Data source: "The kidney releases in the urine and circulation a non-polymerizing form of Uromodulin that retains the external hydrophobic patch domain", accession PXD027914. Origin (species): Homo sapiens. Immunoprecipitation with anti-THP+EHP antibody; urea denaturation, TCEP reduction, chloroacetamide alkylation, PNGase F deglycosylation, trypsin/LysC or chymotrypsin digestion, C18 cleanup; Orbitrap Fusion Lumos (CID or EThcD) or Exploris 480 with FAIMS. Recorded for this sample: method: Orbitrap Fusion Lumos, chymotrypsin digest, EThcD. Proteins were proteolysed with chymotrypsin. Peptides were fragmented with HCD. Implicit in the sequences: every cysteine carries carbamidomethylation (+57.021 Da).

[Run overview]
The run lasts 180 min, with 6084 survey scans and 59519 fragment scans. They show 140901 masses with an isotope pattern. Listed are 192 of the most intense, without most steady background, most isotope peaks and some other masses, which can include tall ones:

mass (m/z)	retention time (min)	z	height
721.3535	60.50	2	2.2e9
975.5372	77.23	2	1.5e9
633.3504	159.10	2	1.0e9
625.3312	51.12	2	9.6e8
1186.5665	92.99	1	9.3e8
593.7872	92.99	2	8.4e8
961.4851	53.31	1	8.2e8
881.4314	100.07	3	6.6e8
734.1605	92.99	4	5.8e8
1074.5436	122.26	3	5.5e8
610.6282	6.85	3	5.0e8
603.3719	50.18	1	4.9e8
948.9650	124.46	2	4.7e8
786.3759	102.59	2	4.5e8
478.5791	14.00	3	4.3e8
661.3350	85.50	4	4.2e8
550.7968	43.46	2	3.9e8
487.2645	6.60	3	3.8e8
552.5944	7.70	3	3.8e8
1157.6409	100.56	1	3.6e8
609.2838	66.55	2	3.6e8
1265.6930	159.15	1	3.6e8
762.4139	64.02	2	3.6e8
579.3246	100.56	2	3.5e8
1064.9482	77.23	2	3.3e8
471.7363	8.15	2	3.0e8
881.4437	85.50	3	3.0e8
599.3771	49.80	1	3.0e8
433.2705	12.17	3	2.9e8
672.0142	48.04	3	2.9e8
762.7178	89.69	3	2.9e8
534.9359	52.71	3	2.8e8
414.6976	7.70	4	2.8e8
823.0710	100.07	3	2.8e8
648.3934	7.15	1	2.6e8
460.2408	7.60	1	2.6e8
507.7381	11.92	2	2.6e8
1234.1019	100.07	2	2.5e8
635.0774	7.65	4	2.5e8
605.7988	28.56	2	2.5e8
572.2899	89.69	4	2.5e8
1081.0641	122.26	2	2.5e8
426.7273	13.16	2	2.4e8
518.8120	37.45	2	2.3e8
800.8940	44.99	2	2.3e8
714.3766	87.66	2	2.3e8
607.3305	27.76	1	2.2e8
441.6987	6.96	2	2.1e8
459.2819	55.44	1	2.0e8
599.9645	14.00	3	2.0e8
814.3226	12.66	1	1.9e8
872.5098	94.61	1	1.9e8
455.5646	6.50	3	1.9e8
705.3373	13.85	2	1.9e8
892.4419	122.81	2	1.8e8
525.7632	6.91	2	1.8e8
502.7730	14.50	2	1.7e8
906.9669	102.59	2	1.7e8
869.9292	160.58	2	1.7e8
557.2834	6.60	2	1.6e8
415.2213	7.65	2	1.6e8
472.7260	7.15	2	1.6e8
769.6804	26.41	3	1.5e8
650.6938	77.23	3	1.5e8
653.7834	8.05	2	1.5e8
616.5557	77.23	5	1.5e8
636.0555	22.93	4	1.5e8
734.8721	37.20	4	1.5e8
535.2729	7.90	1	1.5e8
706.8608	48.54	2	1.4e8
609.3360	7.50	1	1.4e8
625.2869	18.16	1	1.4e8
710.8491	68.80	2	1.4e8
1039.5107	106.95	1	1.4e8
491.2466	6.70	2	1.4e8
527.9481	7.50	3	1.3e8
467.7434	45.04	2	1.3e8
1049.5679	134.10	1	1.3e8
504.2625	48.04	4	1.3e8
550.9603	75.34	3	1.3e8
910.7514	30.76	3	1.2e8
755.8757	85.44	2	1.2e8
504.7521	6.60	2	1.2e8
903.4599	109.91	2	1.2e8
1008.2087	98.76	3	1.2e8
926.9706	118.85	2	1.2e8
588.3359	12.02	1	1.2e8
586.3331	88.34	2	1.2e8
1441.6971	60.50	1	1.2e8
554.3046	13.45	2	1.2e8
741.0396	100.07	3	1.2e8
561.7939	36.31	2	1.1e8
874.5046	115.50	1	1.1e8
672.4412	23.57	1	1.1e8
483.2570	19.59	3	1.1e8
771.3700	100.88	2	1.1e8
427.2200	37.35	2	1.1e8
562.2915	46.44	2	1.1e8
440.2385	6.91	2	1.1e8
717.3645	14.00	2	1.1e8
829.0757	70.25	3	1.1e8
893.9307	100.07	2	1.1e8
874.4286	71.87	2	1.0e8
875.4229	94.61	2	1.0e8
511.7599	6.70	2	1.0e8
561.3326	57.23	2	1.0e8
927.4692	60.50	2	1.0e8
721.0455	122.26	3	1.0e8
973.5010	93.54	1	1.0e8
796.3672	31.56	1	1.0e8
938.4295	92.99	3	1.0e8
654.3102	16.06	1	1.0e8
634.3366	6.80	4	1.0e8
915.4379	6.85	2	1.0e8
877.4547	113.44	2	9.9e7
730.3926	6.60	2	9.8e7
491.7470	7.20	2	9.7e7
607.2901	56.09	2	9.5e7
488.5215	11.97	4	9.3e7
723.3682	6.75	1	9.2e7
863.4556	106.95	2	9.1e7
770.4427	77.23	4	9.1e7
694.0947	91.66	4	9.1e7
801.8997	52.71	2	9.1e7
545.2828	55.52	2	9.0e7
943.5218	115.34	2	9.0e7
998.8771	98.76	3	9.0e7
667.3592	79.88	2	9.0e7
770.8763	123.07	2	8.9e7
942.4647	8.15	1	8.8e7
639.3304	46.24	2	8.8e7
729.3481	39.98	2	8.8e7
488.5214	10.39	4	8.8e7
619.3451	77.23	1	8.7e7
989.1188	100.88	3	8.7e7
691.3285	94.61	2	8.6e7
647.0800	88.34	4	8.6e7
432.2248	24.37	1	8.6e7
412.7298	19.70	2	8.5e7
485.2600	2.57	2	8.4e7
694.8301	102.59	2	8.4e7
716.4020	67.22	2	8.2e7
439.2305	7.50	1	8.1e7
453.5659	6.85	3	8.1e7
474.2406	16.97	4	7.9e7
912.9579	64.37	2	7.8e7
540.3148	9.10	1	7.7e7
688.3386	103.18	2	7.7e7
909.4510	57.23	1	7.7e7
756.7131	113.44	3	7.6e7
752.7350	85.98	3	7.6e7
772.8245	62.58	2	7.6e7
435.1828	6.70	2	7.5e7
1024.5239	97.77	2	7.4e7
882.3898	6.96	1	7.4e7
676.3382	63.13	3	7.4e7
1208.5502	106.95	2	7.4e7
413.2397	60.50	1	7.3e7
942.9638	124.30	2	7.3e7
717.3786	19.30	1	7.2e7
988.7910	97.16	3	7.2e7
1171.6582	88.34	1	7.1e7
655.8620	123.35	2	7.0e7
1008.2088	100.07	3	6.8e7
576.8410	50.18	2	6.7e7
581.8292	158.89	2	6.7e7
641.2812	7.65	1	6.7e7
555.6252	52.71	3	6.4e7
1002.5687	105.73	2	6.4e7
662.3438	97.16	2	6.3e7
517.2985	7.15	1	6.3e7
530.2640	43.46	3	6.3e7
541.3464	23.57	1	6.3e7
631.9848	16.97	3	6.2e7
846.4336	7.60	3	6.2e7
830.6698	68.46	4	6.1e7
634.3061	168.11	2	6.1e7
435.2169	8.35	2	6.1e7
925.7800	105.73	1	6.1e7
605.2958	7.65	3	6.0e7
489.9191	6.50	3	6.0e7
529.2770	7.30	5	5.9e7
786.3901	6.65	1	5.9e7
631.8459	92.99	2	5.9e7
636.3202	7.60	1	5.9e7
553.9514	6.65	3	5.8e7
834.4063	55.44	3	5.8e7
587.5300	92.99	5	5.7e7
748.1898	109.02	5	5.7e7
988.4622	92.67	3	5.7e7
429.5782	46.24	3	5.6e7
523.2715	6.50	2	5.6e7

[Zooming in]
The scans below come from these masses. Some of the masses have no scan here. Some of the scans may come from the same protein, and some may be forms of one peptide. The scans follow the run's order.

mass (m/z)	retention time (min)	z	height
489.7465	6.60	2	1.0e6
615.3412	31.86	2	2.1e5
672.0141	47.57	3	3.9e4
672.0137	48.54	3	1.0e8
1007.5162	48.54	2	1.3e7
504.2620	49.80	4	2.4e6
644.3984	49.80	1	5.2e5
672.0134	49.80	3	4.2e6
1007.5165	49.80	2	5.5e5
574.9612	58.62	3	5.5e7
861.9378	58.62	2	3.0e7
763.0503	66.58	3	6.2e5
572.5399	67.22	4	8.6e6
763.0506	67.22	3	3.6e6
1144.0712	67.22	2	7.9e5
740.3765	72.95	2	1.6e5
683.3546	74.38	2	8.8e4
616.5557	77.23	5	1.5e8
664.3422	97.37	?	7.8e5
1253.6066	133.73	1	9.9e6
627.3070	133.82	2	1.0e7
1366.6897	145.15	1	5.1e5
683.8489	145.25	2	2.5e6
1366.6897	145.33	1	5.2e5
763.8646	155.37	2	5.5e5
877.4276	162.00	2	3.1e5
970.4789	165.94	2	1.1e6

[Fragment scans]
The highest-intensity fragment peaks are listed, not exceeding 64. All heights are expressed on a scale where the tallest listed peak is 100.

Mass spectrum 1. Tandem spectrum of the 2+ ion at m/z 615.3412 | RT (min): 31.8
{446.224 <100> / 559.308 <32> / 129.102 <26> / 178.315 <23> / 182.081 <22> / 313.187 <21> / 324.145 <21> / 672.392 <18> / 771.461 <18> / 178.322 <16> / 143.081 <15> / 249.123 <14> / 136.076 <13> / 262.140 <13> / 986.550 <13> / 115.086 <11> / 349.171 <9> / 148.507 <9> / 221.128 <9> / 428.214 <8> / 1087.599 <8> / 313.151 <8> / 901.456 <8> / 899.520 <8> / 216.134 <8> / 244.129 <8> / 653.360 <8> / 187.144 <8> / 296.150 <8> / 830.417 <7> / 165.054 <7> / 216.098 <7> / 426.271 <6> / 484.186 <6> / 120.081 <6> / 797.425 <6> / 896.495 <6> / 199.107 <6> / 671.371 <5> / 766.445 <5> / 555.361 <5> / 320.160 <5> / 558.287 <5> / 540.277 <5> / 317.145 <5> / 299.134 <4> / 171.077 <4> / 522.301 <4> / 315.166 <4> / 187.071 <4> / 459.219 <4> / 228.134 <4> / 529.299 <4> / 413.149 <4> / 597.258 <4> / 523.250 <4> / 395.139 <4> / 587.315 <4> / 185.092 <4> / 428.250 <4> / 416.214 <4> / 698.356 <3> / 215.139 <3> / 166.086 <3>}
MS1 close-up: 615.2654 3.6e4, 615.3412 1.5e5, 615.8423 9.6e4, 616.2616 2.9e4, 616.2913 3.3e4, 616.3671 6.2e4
Ions assigned: {"115.086": "a2", "143.081": "b2", "185.092": "internal-PS", "216.098": "internal-SQ", "216.134": "a3", "228.134": "internal-QV", "244.129": "b3", "262.140": "y2", "299.134": "internal-TSQ-H2O", "313.151": "b4-H2O", "313.187": "internal-PSK", "315.166": "internal-SQV", "317.145": "internal-TSQ", "349.171": "y3", "416.214": "internal-TSQV", "426.271": "internal-LPSK", "428.214": "y4-H2O", "428.250": "internal-SQVL", "446.224": "y4", "459.219": "b5", "540.277": "b6-H2O", "558.287": "b6", "559.308": "y5", "653.360": "b7-H2O", "671.371": "b7", "672.392": "y6", "766.445": "b8-H2O", "771.461": "y7", "899.520": "y8", "986.550": "y9", "1087.599": "y10"}
Sequence: AATSQVLLPSKD (confidence 99%)

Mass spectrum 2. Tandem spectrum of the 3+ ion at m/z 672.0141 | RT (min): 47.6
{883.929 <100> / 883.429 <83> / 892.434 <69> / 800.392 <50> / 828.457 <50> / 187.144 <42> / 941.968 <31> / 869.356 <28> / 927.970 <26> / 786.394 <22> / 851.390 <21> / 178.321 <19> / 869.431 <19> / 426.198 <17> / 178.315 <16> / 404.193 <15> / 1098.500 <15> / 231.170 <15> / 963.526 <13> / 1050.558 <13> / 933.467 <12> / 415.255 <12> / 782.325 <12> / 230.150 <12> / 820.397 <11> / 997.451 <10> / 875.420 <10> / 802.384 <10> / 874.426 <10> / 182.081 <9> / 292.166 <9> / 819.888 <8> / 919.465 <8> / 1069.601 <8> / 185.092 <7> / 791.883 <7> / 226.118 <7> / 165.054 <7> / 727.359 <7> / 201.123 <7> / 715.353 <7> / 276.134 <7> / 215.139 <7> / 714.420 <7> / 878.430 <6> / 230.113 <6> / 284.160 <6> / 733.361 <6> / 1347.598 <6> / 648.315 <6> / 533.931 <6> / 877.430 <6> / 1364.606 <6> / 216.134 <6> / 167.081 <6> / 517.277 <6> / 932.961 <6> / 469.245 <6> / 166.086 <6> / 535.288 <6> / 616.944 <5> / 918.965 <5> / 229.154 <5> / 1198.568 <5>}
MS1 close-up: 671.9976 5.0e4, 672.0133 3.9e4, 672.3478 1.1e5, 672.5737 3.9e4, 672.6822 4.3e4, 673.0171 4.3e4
Ions assigned: {"167.081": "internal-PS-H2O", "185.092": "internal-PS", "201.123": "internal-IS", "231.170": "y2", "284.160": "internal-PSV", "292.166": "b2", "415.255": "y4", "426.198": "b7²⁺", "517.277": "b4-H2O", "535.288": "b4", "791.883": "b14-NH3²⁺", "800.392": "b14²⁺", "851.390": "b7", "883.429": "b16-H2O²⁺", "883.929": "b16-NH3²⁺", "892.434": "b16²⁺", "932.961": "b17-H2O²⁺", "933.467": "b17-H2O²⁺ isotope", "941.968": "b17²⁺", "963.526": "y9", "1050.558": "y10"}
Sequence: KYKN(deam)NSDISSTRGFPSVL (confidence 80%) or KYKNN(deam)SDISSTRGFPSVL (confidence 10%)
The fragments leave the site open.

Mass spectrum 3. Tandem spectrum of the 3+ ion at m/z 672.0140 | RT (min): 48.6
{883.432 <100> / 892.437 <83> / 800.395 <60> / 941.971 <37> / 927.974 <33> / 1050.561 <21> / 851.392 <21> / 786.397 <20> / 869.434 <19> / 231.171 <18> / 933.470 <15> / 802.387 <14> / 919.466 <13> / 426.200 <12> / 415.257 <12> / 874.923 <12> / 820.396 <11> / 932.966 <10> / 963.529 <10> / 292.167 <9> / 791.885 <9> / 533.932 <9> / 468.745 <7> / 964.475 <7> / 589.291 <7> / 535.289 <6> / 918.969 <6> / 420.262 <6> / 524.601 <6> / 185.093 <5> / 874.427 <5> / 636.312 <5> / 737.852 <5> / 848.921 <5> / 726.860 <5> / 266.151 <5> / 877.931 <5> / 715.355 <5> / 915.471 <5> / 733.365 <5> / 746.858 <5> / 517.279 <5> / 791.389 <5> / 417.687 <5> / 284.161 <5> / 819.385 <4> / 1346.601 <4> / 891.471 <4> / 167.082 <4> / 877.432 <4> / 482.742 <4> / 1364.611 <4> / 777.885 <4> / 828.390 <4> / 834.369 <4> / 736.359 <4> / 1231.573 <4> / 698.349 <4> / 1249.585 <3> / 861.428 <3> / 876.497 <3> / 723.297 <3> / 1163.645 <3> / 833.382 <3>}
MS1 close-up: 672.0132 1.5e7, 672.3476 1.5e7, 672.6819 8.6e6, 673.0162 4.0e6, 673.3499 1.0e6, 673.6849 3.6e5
Ions assigned: {"167.082": "internal-PS-H2O", "185.093": "internal-PS", "231.171": "y2", "266.151": "internal-PSV-H2O", "284.161": "internal-PSV", "292.167": "b2", "415.257": "y4", "417.687": "b7-NH3²⁺", "420.262": "b3", "426.200": "b7²⁺", "482.742": "b8²⁺", "517.279": "b4-H2O", "535.289": "b4", "698.349": "b12²⁺", "726.860": "b13²⁺", "736.359": "b6", "791.389": "b14-H2O²⁺", "791.885": "b14-NH3²⁺", "800.395": "b14²⁺", "833.382": "b7-H2O", "834.369": "b7-NH3", "848.921": "b15²⁺", "851.392": "b7", "876.497": "y8", "883.432": "b16-H2O²⁺", "892.437": "b16²⁺", "932.966": "b17-H2O²⁺", "933.470": "b17-H2O²⁺ isotope", "941.971": "b17²⁺", "963.529": "y9", "964.475": "b8", "1050.561": "y10", "1163.645": "y11"}
Sequence: KYKN(deam)NSDISSTRGFPSVL (confidence 90%) or KYKNN(deam)SDISSTRGFPSVL (confidence 5%)
The fragments leave the site open.

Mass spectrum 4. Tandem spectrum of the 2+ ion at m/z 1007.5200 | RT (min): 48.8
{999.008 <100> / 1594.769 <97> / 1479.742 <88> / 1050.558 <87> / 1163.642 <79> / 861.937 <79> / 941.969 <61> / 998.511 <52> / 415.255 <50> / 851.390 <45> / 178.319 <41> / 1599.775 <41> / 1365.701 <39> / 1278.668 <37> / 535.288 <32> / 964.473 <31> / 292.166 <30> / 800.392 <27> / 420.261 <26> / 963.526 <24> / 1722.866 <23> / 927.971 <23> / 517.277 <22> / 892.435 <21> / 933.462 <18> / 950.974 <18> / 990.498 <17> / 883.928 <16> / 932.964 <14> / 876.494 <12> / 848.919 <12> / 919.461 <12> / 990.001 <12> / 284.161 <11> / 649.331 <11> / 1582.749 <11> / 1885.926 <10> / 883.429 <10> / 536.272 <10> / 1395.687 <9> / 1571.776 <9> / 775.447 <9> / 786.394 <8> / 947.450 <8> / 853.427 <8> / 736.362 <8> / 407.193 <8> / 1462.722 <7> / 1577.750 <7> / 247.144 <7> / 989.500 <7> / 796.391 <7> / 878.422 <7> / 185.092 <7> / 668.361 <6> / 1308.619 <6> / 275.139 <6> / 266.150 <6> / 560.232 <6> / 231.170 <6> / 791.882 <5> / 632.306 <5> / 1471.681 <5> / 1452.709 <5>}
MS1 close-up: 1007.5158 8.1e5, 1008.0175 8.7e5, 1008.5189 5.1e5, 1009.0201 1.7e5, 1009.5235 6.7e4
Same neutral mass as scan 3, at another charge and at about the same time. The peaks in common include scan 3's b16²⁺, b17²⁺, y2, y4, y8, y9, y10 and y11.
Ions assigned: {"185.092": "internal-PS", "231.170": "y2", "266.150": "internal-PSV-H2O", "275.139": "b2-NH3", "284.161": "internal-PSV", "292.166": "b2", "407.193": "internal-YKN(deam)", "415.255": "y4", "420.261": "b3", "517.277": "b4-H2O", "535.288": "b4", "632.306": "b5-NH3", "649.331": "b5", "736.362": "b6", "775.447": "y7", "791.882": "b14-NH3²⁺", "800.392": "b14²⁺", "848.919": "b15²⁺", "851.390": "b7", "853.427": "y16-NH3²⁺", "861.937": "y16²⁺", "876.494": "y8", "883.429": "b16-H2O²⁺", "883.928": "b16-NH3²⁺", "892.435": "b16²⁺", "932.964": "b17-H2O²⁺", "933.462": "b17-NH3²⁺", "941.969": "b17²⁺", "947.450": "b8-NH3", "963.526": "y9", "964.473": "b8", "998.511": "parent-H2O²⁺", "999.008": "parent-NH3²⁺", "1050.558": "y10", "1163.642": "y11", "1278.668": "y12", "1365.701": "y13", "1395.687": "b12", "1452.709": "b13", "1462.722": "y14-NH3", "1479.742": "y14", "1571.776": "a14", "1577.750": "y15-NH3", "1582.749": "b14-NH3", "1594.769": "y15", "1599.775": "b14", "1722.866": "y16", "1885.926": "y17"}
Sequence: KYKN(deam)NSDISSTRGFPSVL (confidence 98%)

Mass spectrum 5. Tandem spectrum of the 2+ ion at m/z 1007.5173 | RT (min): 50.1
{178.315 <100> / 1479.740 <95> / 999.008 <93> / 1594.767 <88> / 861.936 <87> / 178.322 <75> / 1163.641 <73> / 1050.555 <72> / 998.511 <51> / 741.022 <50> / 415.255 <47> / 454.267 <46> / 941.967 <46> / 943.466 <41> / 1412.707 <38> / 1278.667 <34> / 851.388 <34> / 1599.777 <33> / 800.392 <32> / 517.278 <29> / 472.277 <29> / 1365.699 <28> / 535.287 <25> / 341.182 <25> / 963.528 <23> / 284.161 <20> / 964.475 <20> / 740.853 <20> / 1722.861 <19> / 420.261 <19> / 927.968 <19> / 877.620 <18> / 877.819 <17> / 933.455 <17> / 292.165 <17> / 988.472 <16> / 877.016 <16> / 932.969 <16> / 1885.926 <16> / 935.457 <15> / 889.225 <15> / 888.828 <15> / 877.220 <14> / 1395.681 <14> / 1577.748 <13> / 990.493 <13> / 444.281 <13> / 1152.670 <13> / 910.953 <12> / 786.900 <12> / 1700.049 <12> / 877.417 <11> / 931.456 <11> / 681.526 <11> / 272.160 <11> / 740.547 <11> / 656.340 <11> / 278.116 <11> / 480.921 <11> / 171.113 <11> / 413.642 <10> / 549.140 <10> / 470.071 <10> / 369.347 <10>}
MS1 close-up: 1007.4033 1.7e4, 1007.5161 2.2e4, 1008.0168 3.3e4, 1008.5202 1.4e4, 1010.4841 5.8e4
Same neutral mass as scan 3, in a different charge state, but 2 min later. The peaks in common include scan 3's b7, b8, b14²⁺, b17²⁺, y4, y9, y10 and y11.
Ions assigned: {"284.161": "internal-PSV", "292.165": "b2", "415.255": "y4", "420.261": "b3", "517.278": "b4-H2O", "535.287": "b4", "800.392": "b14²⁺", "851.388": "b7", "861.936": "y16²⁺", "932.969": "b17-H2O²⁺", "933.455": "b17-NH3²⁺", "941.967": "b17²⁺", "943.466": "y17²⁺", "963.528": "y9", "964.475": "b8", "998.511": "parent-H2O²⁺", "999.008": "parent-NH3²⁺", "1050.555": "y10", "1163.641": "y11", "1278.667": "y12", "1365.699": "y13", "1395.681": "b12", "1479.740": "y14", "1577.748": "y15-NH3", "1594.767": "y15", "1599.777": "b14", "1722.861": "y16", "1885.926": "y17"}
Sequence: KYKN(deam)NSDISSTRGFPSVL (confidence 98%)

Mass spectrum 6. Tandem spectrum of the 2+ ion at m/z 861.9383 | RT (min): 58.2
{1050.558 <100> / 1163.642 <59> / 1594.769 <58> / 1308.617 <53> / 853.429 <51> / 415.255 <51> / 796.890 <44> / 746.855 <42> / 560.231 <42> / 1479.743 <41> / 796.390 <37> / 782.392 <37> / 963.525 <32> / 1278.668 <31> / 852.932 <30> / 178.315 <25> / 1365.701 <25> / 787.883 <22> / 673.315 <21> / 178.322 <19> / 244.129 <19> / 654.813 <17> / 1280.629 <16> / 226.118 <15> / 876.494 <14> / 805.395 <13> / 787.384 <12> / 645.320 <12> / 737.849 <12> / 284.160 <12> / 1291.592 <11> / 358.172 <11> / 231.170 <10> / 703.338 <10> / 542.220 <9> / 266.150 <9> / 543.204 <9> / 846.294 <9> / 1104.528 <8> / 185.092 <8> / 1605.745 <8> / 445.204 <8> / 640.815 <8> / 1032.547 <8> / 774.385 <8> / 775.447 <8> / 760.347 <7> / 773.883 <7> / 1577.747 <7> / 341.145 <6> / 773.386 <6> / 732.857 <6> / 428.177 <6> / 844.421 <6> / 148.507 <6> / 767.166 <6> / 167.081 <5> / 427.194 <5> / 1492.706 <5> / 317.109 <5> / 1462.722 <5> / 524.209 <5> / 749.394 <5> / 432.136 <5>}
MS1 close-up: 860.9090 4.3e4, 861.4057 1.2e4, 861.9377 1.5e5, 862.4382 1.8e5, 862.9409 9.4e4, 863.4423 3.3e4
Relative to scan 5, this peptide measures about 291.16 Da lighter. Shared peaks include scan 5's y4, y9, y10, y11, y12, y13, y14 and y15. Shifted by that mass: that scan's b4 to 244.129 (b2 here), b7 to 560.231 (b5 here), b8 to 673.315 (b6 here), b12 to 1104.528 (b10 here), b14 to 1308.617 (b12 here).
Ions assigned: {"167.081": "internal-PS-H2O", "185.092": "internal-PS", "226.118": "b2-H2O", "231.170": "y2", "244.129": "b2", "266.150": "internal-PSV-H2O", "284.160": "internal-PSV", "317.109": "internal-N(deam)NS", "341.145": "b3-NH3", "358.172": "b3", "415.255": "y4", "427.194": "b4-H2O", "428.177": "b4-NH3", "432.136": "internal-N(deam)NSD", "445.204": "b4", "542.220": "b5-H2O", "543.204": "b5-NH3", "560.231": "b5", "645.320": "a6", "654.813": "b12²⁺", "673.315": "b6", "703.338": "b13²⁺", "737.849": "b14-H2O²⁺", "746.855": "b14²⁺", "760.347": "b7", "775.447": "y7", "787.384": "b15-H2O²⁺", "787.883": "b15-NH3²⁺", "796.390": "b15²⁺", "796.890": "b15²⁺ isotope", "852.932": "parent-H2O²⁺", "853.429": "parent-NH3²⁺", "876.494": "y8", "963.525": "y9", "1032.547": "y10-H2O", "1050.558": "y10", "1104.528": "b10", "1163.642": "y11", "1278.668": "y12", "1280.629": "a12", "1291.592": "b12-NH3", "1308.617": "b12", "1365.701": "y13", "1462.722": "y14-NH3", "1479.743": "y14", "1492.706": "b14", "1577.747": "y15-NH3", "1594.769": "y15"}
Sequence: KN(deam)NSDISSTRGFPSVL (confidence 98%)

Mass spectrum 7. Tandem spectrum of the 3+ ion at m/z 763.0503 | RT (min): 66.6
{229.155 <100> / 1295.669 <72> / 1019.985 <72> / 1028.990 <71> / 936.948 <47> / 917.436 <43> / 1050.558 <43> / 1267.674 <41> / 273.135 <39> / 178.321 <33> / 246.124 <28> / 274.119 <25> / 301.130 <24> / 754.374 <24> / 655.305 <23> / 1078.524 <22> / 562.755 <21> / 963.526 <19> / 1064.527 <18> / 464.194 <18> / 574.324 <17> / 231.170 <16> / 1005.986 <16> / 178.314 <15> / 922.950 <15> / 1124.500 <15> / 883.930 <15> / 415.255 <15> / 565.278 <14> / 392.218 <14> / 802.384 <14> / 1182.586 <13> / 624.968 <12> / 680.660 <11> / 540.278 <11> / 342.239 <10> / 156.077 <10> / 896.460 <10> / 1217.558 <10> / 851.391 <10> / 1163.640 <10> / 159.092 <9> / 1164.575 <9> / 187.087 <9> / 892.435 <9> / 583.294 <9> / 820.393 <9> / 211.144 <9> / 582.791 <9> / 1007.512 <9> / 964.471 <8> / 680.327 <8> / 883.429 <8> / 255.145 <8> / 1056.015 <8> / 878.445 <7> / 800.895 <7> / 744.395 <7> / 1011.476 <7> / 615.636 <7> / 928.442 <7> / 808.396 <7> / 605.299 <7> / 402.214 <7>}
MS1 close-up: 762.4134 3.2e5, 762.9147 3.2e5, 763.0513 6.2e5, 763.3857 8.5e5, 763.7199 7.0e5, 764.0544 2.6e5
Against scan 4, this peptide measures about 273.10 Da heavier. The peaks in common include scan 4's y2, y4, y9, y10 and y11. Moved by the same mass, divided by the ion's charge: scan 4's b2 to 565.278 (b4 here), b4 to 808.396 (b6 here), b7 to 1124.500 (b9 here), b14²⁺ to 936.948 (b16²⁺ here), b16²⁺ to 1028.990 (b18²⁺ here).
Ions assigned: {"159.092": "imm W", "231.170": "y2", "246.124": "a2", "274.119": "b2", "402.214": "b3", "415.255": "y4", "562.755": "b9²⁺", "565.278": "b4", "808.396": "b6", "928.442": "b16-NH3²⁺", "936.948": "b16²⁺", "963.526": "y9", "1007.512": "y18²⁺", "1019.985": "b18-H2O²⁺", "1028.990": "b18²⁺", "1050.558": "y10", "1078.524": "b19²⁺", "1124.500": "b9", "1163.640": "y11"}
Sequence: SWKYKN(deam)NSDISSTRGFPSVL (confidence 85%) or SWKYKNN(deam)SDISSTRGFPSVL (confidence 10%)
The fragments leave the site open.

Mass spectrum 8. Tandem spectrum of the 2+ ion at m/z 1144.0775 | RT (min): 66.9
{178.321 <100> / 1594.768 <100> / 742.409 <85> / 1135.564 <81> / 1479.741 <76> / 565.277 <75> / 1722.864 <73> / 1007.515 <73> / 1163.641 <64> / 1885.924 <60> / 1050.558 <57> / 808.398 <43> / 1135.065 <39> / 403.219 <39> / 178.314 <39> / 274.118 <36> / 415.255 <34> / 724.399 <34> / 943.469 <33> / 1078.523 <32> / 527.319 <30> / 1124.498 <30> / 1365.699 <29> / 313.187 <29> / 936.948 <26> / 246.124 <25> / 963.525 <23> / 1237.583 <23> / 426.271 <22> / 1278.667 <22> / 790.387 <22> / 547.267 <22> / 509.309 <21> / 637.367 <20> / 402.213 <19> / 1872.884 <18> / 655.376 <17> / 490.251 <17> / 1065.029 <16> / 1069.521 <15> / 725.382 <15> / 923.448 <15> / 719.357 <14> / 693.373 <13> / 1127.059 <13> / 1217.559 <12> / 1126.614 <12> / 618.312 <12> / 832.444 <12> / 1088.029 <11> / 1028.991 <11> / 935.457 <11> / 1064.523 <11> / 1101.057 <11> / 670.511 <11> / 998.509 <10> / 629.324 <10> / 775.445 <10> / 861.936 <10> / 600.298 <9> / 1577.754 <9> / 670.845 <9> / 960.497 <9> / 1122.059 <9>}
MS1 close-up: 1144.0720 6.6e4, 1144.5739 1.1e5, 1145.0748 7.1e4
The same neutral mass as scan 7, in a different charge state and at about the same time. The peaks in common include scan 7's b16²⁺, b18²⁺, b19²⁺, y4, y9, y10, y11 and y18²⁺.
Ions assigned: {"246.124": "a2", "274.118": "b2", "402.213": "b3", "415.255": "y4", "547.267": "b4-H2O", "565.277": "b4", "693.373": "b5", "775.445": "y7", "790.387": "b6-H2O", "808.398": "b6", "861.936": "y16²⁺", "936.948": "b16²⁺", "943.469": "y17²⁺", "963.525": "y9", "998.509": "y18-H2O²⁺", "1007.515": "y18²⁺", "1028.991": "b18²⁺", "1050.558": "y10", "1069.521": "b19-H2O²⁺", "1078.523": "b19²⁺", "1124.498": "b9", "1135.065": "parent-H2O²⁺", "1135.564": "parent-NH3²⁺", "1163.641": "y11", "1237.583": "b10", "1278.667": "y12", "1365.699": "y13", "1479.741": "y14", "1577.754": "y15-NH3", "1594.768": "y15", "1722.864": "y16", "1872.884": "b16", "1885.924": "y17"}
Sequence: SWKYKN(deam)NSDISSTRGFPSVL (confidence 99%)

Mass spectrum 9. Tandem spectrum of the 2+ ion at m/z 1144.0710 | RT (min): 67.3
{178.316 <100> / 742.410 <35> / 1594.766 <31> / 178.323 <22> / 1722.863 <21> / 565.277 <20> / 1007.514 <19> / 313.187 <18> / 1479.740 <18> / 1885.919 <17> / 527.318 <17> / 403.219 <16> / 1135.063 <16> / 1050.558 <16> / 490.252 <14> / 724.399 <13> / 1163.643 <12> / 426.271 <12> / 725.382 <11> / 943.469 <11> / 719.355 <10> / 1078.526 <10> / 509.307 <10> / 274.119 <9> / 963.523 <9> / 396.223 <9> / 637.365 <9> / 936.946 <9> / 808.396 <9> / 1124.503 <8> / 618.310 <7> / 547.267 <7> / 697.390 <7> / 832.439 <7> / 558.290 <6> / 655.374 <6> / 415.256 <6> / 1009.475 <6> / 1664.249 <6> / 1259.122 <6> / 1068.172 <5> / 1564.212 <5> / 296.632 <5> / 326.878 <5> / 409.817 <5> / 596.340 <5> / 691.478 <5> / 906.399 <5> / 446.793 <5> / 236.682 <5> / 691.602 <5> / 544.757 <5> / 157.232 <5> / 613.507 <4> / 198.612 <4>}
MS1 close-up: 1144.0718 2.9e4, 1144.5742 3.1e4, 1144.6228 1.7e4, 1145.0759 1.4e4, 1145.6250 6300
Same neutral mass as scan 7, in a different charge state. Recurring here: scan 7's b9, b16²⁺, b19²⁺, y4, y9, y10, y11 and y18²⁺.
Ions assigned: {"274.119": "b2", "415.256": "y4", "547.267": "b4-H2O", "565.277": "b4", "808.396": "b6", "936.946": "b16²⁺", "943.469": "y17²⁺", "963.523": "y9", "1007.514": "y18²⁺", "1009.475": "b8", "1050.558": "y10", "1078.526": "b19²⁺", "1124.503": "b9", "1135.063": "parent-H2O²⁺", "1163.643": "y11", "1479.740": "y14", "1594.766": "y15", "1722.863": "y16", "1885.919": "y17"}
Sequence: SWKYKN(deam)NSDISSTRGFPSVL (confidence 99%)

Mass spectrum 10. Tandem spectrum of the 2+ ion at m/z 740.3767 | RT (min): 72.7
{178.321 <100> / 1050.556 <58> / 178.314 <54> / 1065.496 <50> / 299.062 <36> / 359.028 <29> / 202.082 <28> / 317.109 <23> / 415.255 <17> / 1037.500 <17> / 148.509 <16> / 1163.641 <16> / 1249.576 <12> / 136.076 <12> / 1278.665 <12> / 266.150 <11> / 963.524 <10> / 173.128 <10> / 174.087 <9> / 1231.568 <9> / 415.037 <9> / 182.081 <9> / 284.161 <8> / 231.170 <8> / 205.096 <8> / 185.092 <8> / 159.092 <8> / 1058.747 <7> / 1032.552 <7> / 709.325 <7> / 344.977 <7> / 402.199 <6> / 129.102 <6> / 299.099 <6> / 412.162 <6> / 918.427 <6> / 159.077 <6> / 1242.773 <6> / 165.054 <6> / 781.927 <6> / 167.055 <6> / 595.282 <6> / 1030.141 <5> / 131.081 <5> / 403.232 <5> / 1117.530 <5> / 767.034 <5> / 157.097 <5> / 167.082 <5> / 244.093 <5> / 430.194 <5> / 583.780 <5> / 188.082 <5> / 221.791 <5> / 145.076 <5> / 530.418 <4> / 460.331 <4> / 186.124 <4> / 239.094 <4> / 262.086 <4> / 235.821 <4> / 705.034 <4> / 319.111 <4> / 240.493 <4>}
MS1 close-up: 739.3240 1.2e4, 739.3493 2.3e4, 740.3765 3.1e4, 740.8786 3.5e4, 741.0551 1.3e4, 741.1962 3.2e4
Relative to scan 6, the neutral mass is about 243.12 Da lighter. The peaks in common include that scan's y2, y4, y9, y10, y11 and y12. Shifted by that mass: scan 6's b4 to 202.082 (b2 here), b5 to 317.109 (b3 here), b6 to 430.194 (b4 here), b12 to 1065.496 (b10 here), b14 to 1249.576 (b12 here).
Ions assigned: {"174.087": "a2", "202.082": "b2", "231.170": "y2", "266.150": "internal-PSV-H2O", "284.161": "internal-PSV", "299.099": "b3-H2O", "317.109": "b3", "402.199": "a4", "415.255": "y4", "430.194": "b4", "918.427": "b9", "963.524": "y9", "1032.552": "y10-H2O", "1037.500": "a10", "1050.556": "y10", "1065.496": "b10", "1163.641": "y11", "1231.568": "b12-H2O", "1249.576": "b12", "1278.665": "y12"}
Sequence: NSDISSTRGFPSVL (confidence 99%)

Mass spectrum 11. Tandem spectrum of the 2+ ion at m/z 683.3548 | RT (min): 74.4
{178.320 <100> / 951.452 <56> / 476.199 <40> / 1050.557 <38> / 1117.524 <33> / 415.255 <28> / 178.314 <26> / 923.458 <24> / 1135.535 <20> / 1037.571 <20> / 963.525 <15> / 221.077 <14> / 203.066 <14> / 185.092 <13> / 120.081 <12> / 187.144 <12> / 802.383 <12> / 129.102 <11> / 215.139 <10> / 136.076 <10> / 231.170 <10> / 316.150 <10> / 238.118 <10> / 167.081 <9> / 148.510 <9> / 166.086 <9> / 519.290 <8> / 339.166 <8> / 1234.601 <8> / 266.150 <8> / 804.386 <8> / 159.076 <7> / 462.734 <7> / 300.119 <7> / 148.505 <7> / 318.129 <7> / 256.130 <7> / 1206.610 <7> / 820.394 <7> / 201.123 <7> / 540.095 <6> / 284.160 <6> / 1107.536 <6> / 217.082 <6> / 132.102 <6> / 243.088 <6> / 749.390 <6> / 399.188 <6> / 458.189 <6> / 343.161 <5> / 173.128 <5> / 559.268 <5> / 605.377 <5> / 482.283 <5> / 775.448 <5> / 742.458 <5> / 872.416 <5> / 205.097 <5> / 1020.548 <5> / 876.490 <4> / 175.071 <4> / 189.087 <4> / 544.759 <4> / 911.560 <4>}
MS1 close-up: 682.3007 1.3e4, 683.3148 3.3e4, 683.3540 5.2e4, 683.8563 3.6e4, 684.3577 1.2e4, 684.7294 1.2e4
Relative to scan 10, the neutral mass is about 114.04 Da lighter. Recurring here: scan 10's y2, y4, y9 and y10. Moved by the same mass: that scan's b3 to 203.066 (b2 here), b4 to 316.150 (b3 here), b9 to 804.386 (b8 here), b10 to 951.452 (b9 here), b12 to 1135.535 (b11 here).
Ions assigned: {"120.081": "imm F", "132.102": "y1", "175.071": "a2", "203.066": "b2", "231.170": "y2", "266.150": "internal-PSV-H2O", "284.160": "internal-PSV", "316.150": "b3", "415.255": "y4", "559.268": "b11-H2O²⁺", "775.448": "y7", "804.386": "b8", "876.490": "y8", "923.458": "a9", "951.452": "b9", "963.525": "y9", "1050.557": "y10", "1107.536": "a11", "1117.524": "b11-H2O", "1135.535": "b11", "1206.610": "a12", "1234.601": "b12"}
Sequence: SDISSTRGFPSVL (confidence 99%)

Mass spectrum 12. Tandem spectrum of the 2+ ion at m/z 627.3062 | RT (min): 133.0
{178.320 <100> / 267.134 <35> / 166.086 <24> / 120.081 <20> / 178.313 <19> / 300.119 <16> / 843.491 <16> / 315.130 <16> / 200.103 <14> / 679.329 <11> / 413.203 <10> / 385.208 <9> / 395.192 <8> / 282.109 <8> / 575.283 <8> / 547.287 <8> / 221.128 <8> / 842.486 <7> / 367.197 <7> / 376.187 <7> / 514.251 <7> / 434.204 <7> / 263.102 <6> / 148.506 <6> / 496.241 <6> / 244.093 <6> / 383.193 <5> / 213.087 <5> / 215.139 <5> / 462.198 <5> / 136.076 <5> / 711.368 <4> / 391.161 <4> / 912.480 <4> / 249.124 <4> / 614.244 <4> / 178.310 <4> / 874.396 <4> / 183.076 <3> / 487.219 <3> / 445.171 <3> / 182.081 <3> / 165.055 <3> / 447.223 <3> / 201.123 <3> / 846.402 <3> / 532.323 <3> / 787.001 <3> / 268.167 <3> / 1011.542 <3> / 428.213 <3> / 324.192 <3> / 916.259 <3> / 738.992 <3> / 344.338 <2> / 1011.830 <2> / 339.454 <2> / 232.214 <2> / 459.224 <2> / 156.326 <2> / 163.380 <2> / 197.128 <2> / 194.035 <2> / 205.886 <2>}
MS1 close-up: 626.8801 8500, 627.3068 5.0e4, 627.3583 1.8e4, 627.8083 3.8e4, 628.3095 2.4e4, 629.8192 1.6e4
Ions assigned: {"120.081": "imm F", "166.086": "y1", "183.076": "b2-NH3", "200.103": "b2", "249.124": "y2-H2O", "267.134": "y2", "282.109": "internal-PDS-H2O", "300.119": "internal-PDS", "315.130": "b3", "376.187": "internal-DFL", "391.161": "internal-QDF", "413.203": "internal-LPDS", "434.204": "a4", "445.171": "b4-NH3", "462.198": "b4", "514.251": "internal-PDSIT", "547.287": "a5", "575.283": "b5", "679.329": "y6", "846.402": "a8", "874.396": "b8"}
Sequence: AQDFLPDSITF (confidence 99%)

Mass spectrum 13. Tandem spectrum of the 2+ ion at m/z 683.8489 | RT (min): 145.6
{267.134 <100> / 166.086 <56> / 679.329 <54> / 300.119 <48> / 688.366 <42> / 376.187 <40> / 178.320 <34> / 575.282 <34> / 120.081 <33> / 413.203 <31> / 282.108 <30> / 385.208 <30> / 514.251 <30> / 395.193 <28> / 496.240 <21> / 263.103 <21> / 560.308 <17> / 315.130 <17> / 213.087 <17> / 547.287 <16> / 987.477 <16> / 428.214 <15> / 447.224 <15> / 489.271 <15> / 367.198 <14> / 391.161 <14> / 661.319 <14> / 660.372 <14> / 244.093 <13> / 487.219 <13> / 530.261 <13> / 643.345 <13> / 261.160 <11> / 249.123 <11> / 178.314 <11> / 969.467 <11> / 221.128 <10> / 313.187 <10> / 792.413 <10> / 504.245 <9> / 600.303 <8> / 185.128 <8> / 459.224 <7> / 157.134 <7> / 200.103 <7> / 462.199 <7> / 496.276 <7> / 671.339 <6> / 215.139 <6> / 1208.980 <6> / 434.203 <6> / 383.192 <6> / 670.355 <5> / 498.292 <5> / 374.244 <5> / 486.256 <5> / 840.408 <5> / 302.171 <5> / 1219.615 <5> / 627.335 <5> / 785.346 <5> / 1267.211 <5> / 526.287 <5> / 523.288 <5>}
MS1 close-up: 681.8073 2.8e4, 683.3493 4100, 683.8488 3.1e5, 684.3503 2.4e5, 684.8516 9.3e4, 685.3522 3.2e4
Relative to scan 12, this peptide measures about 113.09 Da heavier. Recurring here: scan 12's y1, y2 and y6. Shifted by that mass: scan 12's b2 to 313.187 (b3 here), b3 to 428.214 (b4 here), b4 to 575.282 (b5 here), b5 to 688.366 (b6 here), b8 to 987.477 (b9 here).
Ions assigned: {"120.081": "imm F", "157.134": "a2", "166.086": "y1", "185.128": "b2", "249.123": "y2-H2O", "267.134": "y2", "282.108": "internal-PDS-H2O", "300.119": "internal-PDS", "302.171": "internal-SIT", "313.187": "b3", "315.130": "internal-AQD", "376.187": "internal-DFL", "391.161": "internal-QDF", "413.203": "internal-LPDS", "428.214": "b4", "462.199": "internal-AQDF", "504.245": "internal-QDFL", "514.251": "internal-PDSIT", "547.287": "a5", "575.282": "b5", "660.372": "a6", "661.319": "y6-H2O", "670.355": "b6-H2O", "671.339": "b6-NH3", "679.329": "y6", "688.366": "b6", "792.413": "y7", "969.467": "b9-H2O", "987.477": "b9"}
Sequence: LAQDFLPDSITF (confidence 99%)

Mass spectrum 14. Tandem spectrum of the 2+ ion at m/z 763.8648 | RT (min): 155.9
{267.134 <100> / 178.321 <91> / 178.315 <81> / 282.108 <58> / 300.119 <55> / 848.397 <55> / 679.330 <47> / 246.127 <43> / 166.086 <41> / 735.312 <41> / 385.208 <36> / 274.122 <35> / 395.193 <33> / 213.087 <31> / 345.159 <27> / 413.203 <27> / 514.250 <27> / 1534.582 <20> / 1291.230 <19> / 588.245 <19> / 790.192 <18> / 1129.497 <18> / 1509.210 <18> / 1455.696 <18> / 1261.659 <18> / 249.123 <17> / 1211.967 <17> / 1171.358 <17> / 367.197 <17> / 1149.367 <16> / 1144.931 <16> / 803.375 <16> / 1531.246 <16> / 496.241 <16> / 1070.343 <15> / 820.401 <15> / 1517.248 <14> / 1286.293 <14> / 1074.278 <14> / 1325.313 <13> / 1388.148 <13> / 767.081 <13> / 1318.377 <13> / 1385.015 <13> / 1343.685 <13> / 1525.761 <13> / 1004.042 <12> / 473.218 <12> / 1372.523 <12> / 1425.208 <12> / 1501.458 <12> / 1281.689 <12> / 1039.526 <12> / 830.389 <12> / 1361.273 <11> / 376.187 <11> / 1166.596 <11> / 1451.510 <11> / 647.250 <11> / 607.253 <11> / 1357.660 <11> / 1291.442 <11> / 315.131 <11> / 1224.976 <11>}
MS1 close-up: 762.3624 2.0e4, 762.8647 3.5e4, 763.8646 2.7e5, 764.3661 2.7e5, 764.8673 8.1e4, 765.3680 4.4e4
Against scan 13, the neutral mass is about 160.03 Da heavier. Shared peaks include scan 13's y1, y2 and y6. Shifted by that mass: that scan's b2 to 345.159 (b3 here), b3 to 473.218 (b4 here), b4 to 588.245 (b5 here), b5 to 735.312 (b6 here), b6 to 848.397 (b7 here).
Ions assigned: {"166.086": "y1", "246.127": "a2", "249.123": "y2-H2O", "267.134": "y2", "274.122": "b2", "282.108": "internal-PDS-H2O", "300.119": "internal-PDS", "315.131": "internal-AQD", "345.159": "b3", "376.187": "internal-DFL", "413.203": "internal-LPDS", "473.218": "b4", "514.250": "internal-PDSIT", "588.245": "b5", "679.330": "y6", "735.312": "b6", "820.401": "a7", "830.389": "b7-H2O", "848.397": "b7", "1129.497": "b10-H2O"}
Sequence: CLAQDFLPDSITF (confidence 99%)

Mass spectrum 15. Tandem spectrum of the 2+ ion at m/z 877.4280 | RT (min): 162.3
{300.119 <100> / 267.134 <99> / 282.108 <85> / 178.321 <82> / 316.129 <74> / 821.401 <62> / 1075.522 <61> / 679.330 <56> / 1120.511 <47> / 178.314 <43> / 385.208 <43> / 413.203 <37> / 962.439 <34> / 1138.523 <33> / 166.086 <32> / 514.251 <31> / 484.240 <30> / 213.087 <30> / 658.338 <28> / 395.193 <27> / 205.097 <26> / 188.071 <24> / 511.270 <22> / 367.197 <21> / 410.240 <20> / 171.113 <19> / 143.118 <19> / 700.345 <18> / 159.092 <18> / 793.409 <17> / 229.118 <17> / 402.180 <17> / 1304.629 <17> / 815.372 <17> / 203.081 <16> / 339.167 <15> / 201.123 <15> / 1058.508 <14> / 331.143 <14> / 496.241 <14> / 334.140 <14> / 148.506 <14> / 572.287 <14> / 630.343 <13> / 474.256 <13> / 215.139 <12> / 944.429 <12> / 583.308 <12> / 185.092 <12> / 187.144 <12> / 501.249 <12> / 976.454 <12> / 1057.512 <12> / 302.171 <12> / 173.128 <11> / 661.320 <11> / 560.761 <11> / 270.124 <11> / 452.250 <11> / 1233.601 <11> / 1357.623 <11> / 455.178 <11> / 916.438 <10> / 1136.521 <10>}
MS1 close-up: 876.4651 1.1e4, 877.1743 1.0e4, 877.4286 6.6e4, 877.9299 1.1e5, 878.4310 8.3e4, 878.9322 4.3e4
Against scan 14, the neutral mass is about 227.13 Da heavier. Recurring here: that scan's y1, y2 and y6. Shifted by that mass: that scan's b2 to 501.249 (b5 here), b3 to 572.287 (b6 here), b4 to 700.345 (b7 here), b5 to 815.372 (b8 here), b6 to 962.439 (b9 here).
Ions assigned: {"143.118": "a2", "166.086": "y1", "171.113": "b2", "267.134": "y2", "282.108": "internal-PDS-H2O", "300.119": "internal-PDS", "302.171": "internal-SIT", "331.143": "internal-GCL", "402.180": "internal-GCLA", "413.203": "internal-LPDS", "501.249": "b5", "514.251": "internal-PDSIT", "572.287": "b6", "661.320": "y6-H2O", "679.330": "y6", "700.345": "b7", "815.372": "b8", "944.429": "b9-H2O", "962.439": "b9", "1057.512": "b10-H2O", "1058.508": "b10-H2O isotope", "1075.522": "b10"}
Sequence: AVGCLAQDFLPDSITF (confidence 99%)

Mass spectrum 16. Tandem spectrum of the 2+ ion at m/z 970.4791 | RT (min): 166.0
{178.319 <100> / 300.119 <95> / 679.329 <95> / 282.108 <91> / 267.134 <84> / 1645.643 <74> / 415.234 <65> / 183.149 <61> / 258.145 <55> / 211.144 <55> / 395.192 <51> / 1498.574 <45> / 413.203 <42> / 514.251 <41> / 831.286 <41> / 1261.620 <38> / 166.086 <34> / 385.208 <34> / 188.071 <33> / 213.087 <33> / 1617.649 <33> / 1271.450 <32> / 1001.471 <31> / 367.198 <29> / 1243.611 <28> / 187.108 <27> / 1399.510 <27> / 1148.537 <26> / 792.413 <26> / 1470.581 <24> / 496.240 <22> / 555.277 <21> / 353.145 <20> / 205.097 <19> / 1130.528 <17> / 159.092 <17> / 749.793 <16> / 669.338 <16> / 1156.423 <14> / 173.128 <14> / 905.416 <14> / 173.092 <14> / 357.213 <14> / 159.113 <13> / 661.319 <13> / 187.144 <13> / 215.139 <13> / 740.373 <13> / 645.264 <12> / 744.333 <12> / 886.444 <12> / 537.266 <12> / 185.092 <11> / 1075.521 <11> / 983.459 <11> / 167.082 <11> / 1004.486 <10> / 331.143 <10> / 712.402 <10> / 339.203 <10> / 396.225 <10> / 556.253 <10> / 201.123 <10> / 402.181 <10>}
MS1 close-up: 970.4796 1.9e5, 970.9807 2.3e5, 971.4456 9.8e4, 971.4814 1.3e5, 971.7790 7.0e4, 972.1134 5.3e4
Compared with scan 15, this peptide measures about 186.10 Da heavier. The peaks in common include scan 15's y1, y2 and y6. Moved by the same mass: that scan's b2 to 357.213 (b4 here), b7 to 886.444 (b9 here), b8 to 1001.471 (b10 here), b9 to 1148.537 (b11 here), b10 to 1261.620 (b12 here).
Ions assigned: {"159.113": "a2", "166.086": "y1", "187.108": "b2", "258.145": "b3", "267.134": "y2", "282.108": "internal-PDS-H2O", "300.119": "internal-PDS", "331.143": "internal-GCL", "339.203": "b4-H2O", "357.213": "b4", "396.225": "b5-H2O", "402.181": "internal-GCLA", "413.203": "internal-LPDS", "514.251": "internal-PDSIT", "556.253": "b6-H2O", "661.319": "y6-H2O", "669.338": "b7-H2O", "679.329": "y6", "740.373": "b8-H2O", "792.413": "y7", "886.444": "b9", "983.459": "b10-H2O", "1001.471": "b10", "1130.528": "b11-H2O", "1148.537": "b11", "1243.611": "b12-H2O", "1261.620": "b12"}
Sequence: SVAVGCLAQDFLPDSITF (confidence 99%)

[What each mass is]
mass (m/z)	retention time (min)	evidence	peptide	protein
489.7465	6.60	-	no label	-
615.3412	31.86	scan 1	AATSQVLLPSKD	IGHM (or a close relative)
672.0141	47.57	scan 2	KYKN(deam)NSDISSTRGFPSVL (site uncertain)	IGHM
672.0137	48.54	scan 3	KYKN(deam)NSDISSTRGFPSVL (site uncertain)	IGHM
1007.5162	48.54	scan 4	KYKN(deam)NSDISSTRGFPSVL	IGHM
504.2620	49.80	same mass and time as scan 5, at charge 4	KYKN(deam)NSDISSTRGFPSVL	IGHM
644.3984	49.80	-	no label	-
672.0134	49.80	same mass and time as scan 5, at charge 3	KYKN(deam)NSDISSTRGFPSVL	IGHM
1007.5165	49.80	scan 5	KYKN(deam)NSDISSTRGFPSVL	IGHM
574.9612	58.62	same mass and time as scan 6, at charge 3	KN(deam)NSDISSTRGFPSVL	IGHM
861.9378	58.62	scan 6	KN(deam)NSDISSTRGFPSVL	IGHM
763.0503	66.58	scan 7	SWKYKN(deam)NSDISSTRGFPSVL (site uncertain)	IGHM
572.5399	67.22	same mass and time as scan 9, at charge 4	SWKYKN(deam)NSDISSTRGFPSVL	IGHM
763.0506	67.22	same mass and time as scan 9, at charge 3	SWKYKN(deam)NSDISSTRGFPSVL	IGHM
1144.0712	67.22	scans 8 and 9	SWKYKN(deam)NSDISSTRGFPSVL	IGHM
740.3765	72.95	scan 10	NSDISSTRGFPSVL	IGHM
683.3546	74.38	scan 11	SDISSTRGFPSVL	IGHM
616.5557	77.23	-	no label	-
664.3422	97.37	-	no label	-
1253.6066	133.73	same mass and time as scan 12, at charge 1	AQDFLPDSITF	IGHM (or a close relative)
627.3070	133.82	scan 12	AQDFLPDSITF	IGHM (or a close relative)
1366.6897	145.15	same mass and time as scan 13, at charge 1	LAQDFLPDSITF	IGHM (or a close relative)
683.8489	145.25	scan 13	LAQDFLPDSITF	IGHM (or a close relative)
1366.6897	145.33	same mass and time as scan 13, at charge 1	LAQDFLPDSITF	IGHM (or a close relative)
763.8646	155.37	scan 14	CLAQDFLPDSITF	IGHM (or a close relative)
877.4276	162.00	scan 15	AVGCLAQDFLPDSITF	IGHM (or a close relative)
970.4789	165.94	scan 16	SVAVGCLAQDFLPDSITF	IGHM

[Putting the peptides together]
- Scans 1, 2, 3, 4, 5, 6, 7, 8, 9, 10, 11, 12, 13, 14, 15 and 16: 11 peptides of Immunoglobulin heavy constant mu (IGHM, P01871). These scans cover residues 23-60 and 66-77 of its 474 residues. 5 of the peptides could also come from a close relative.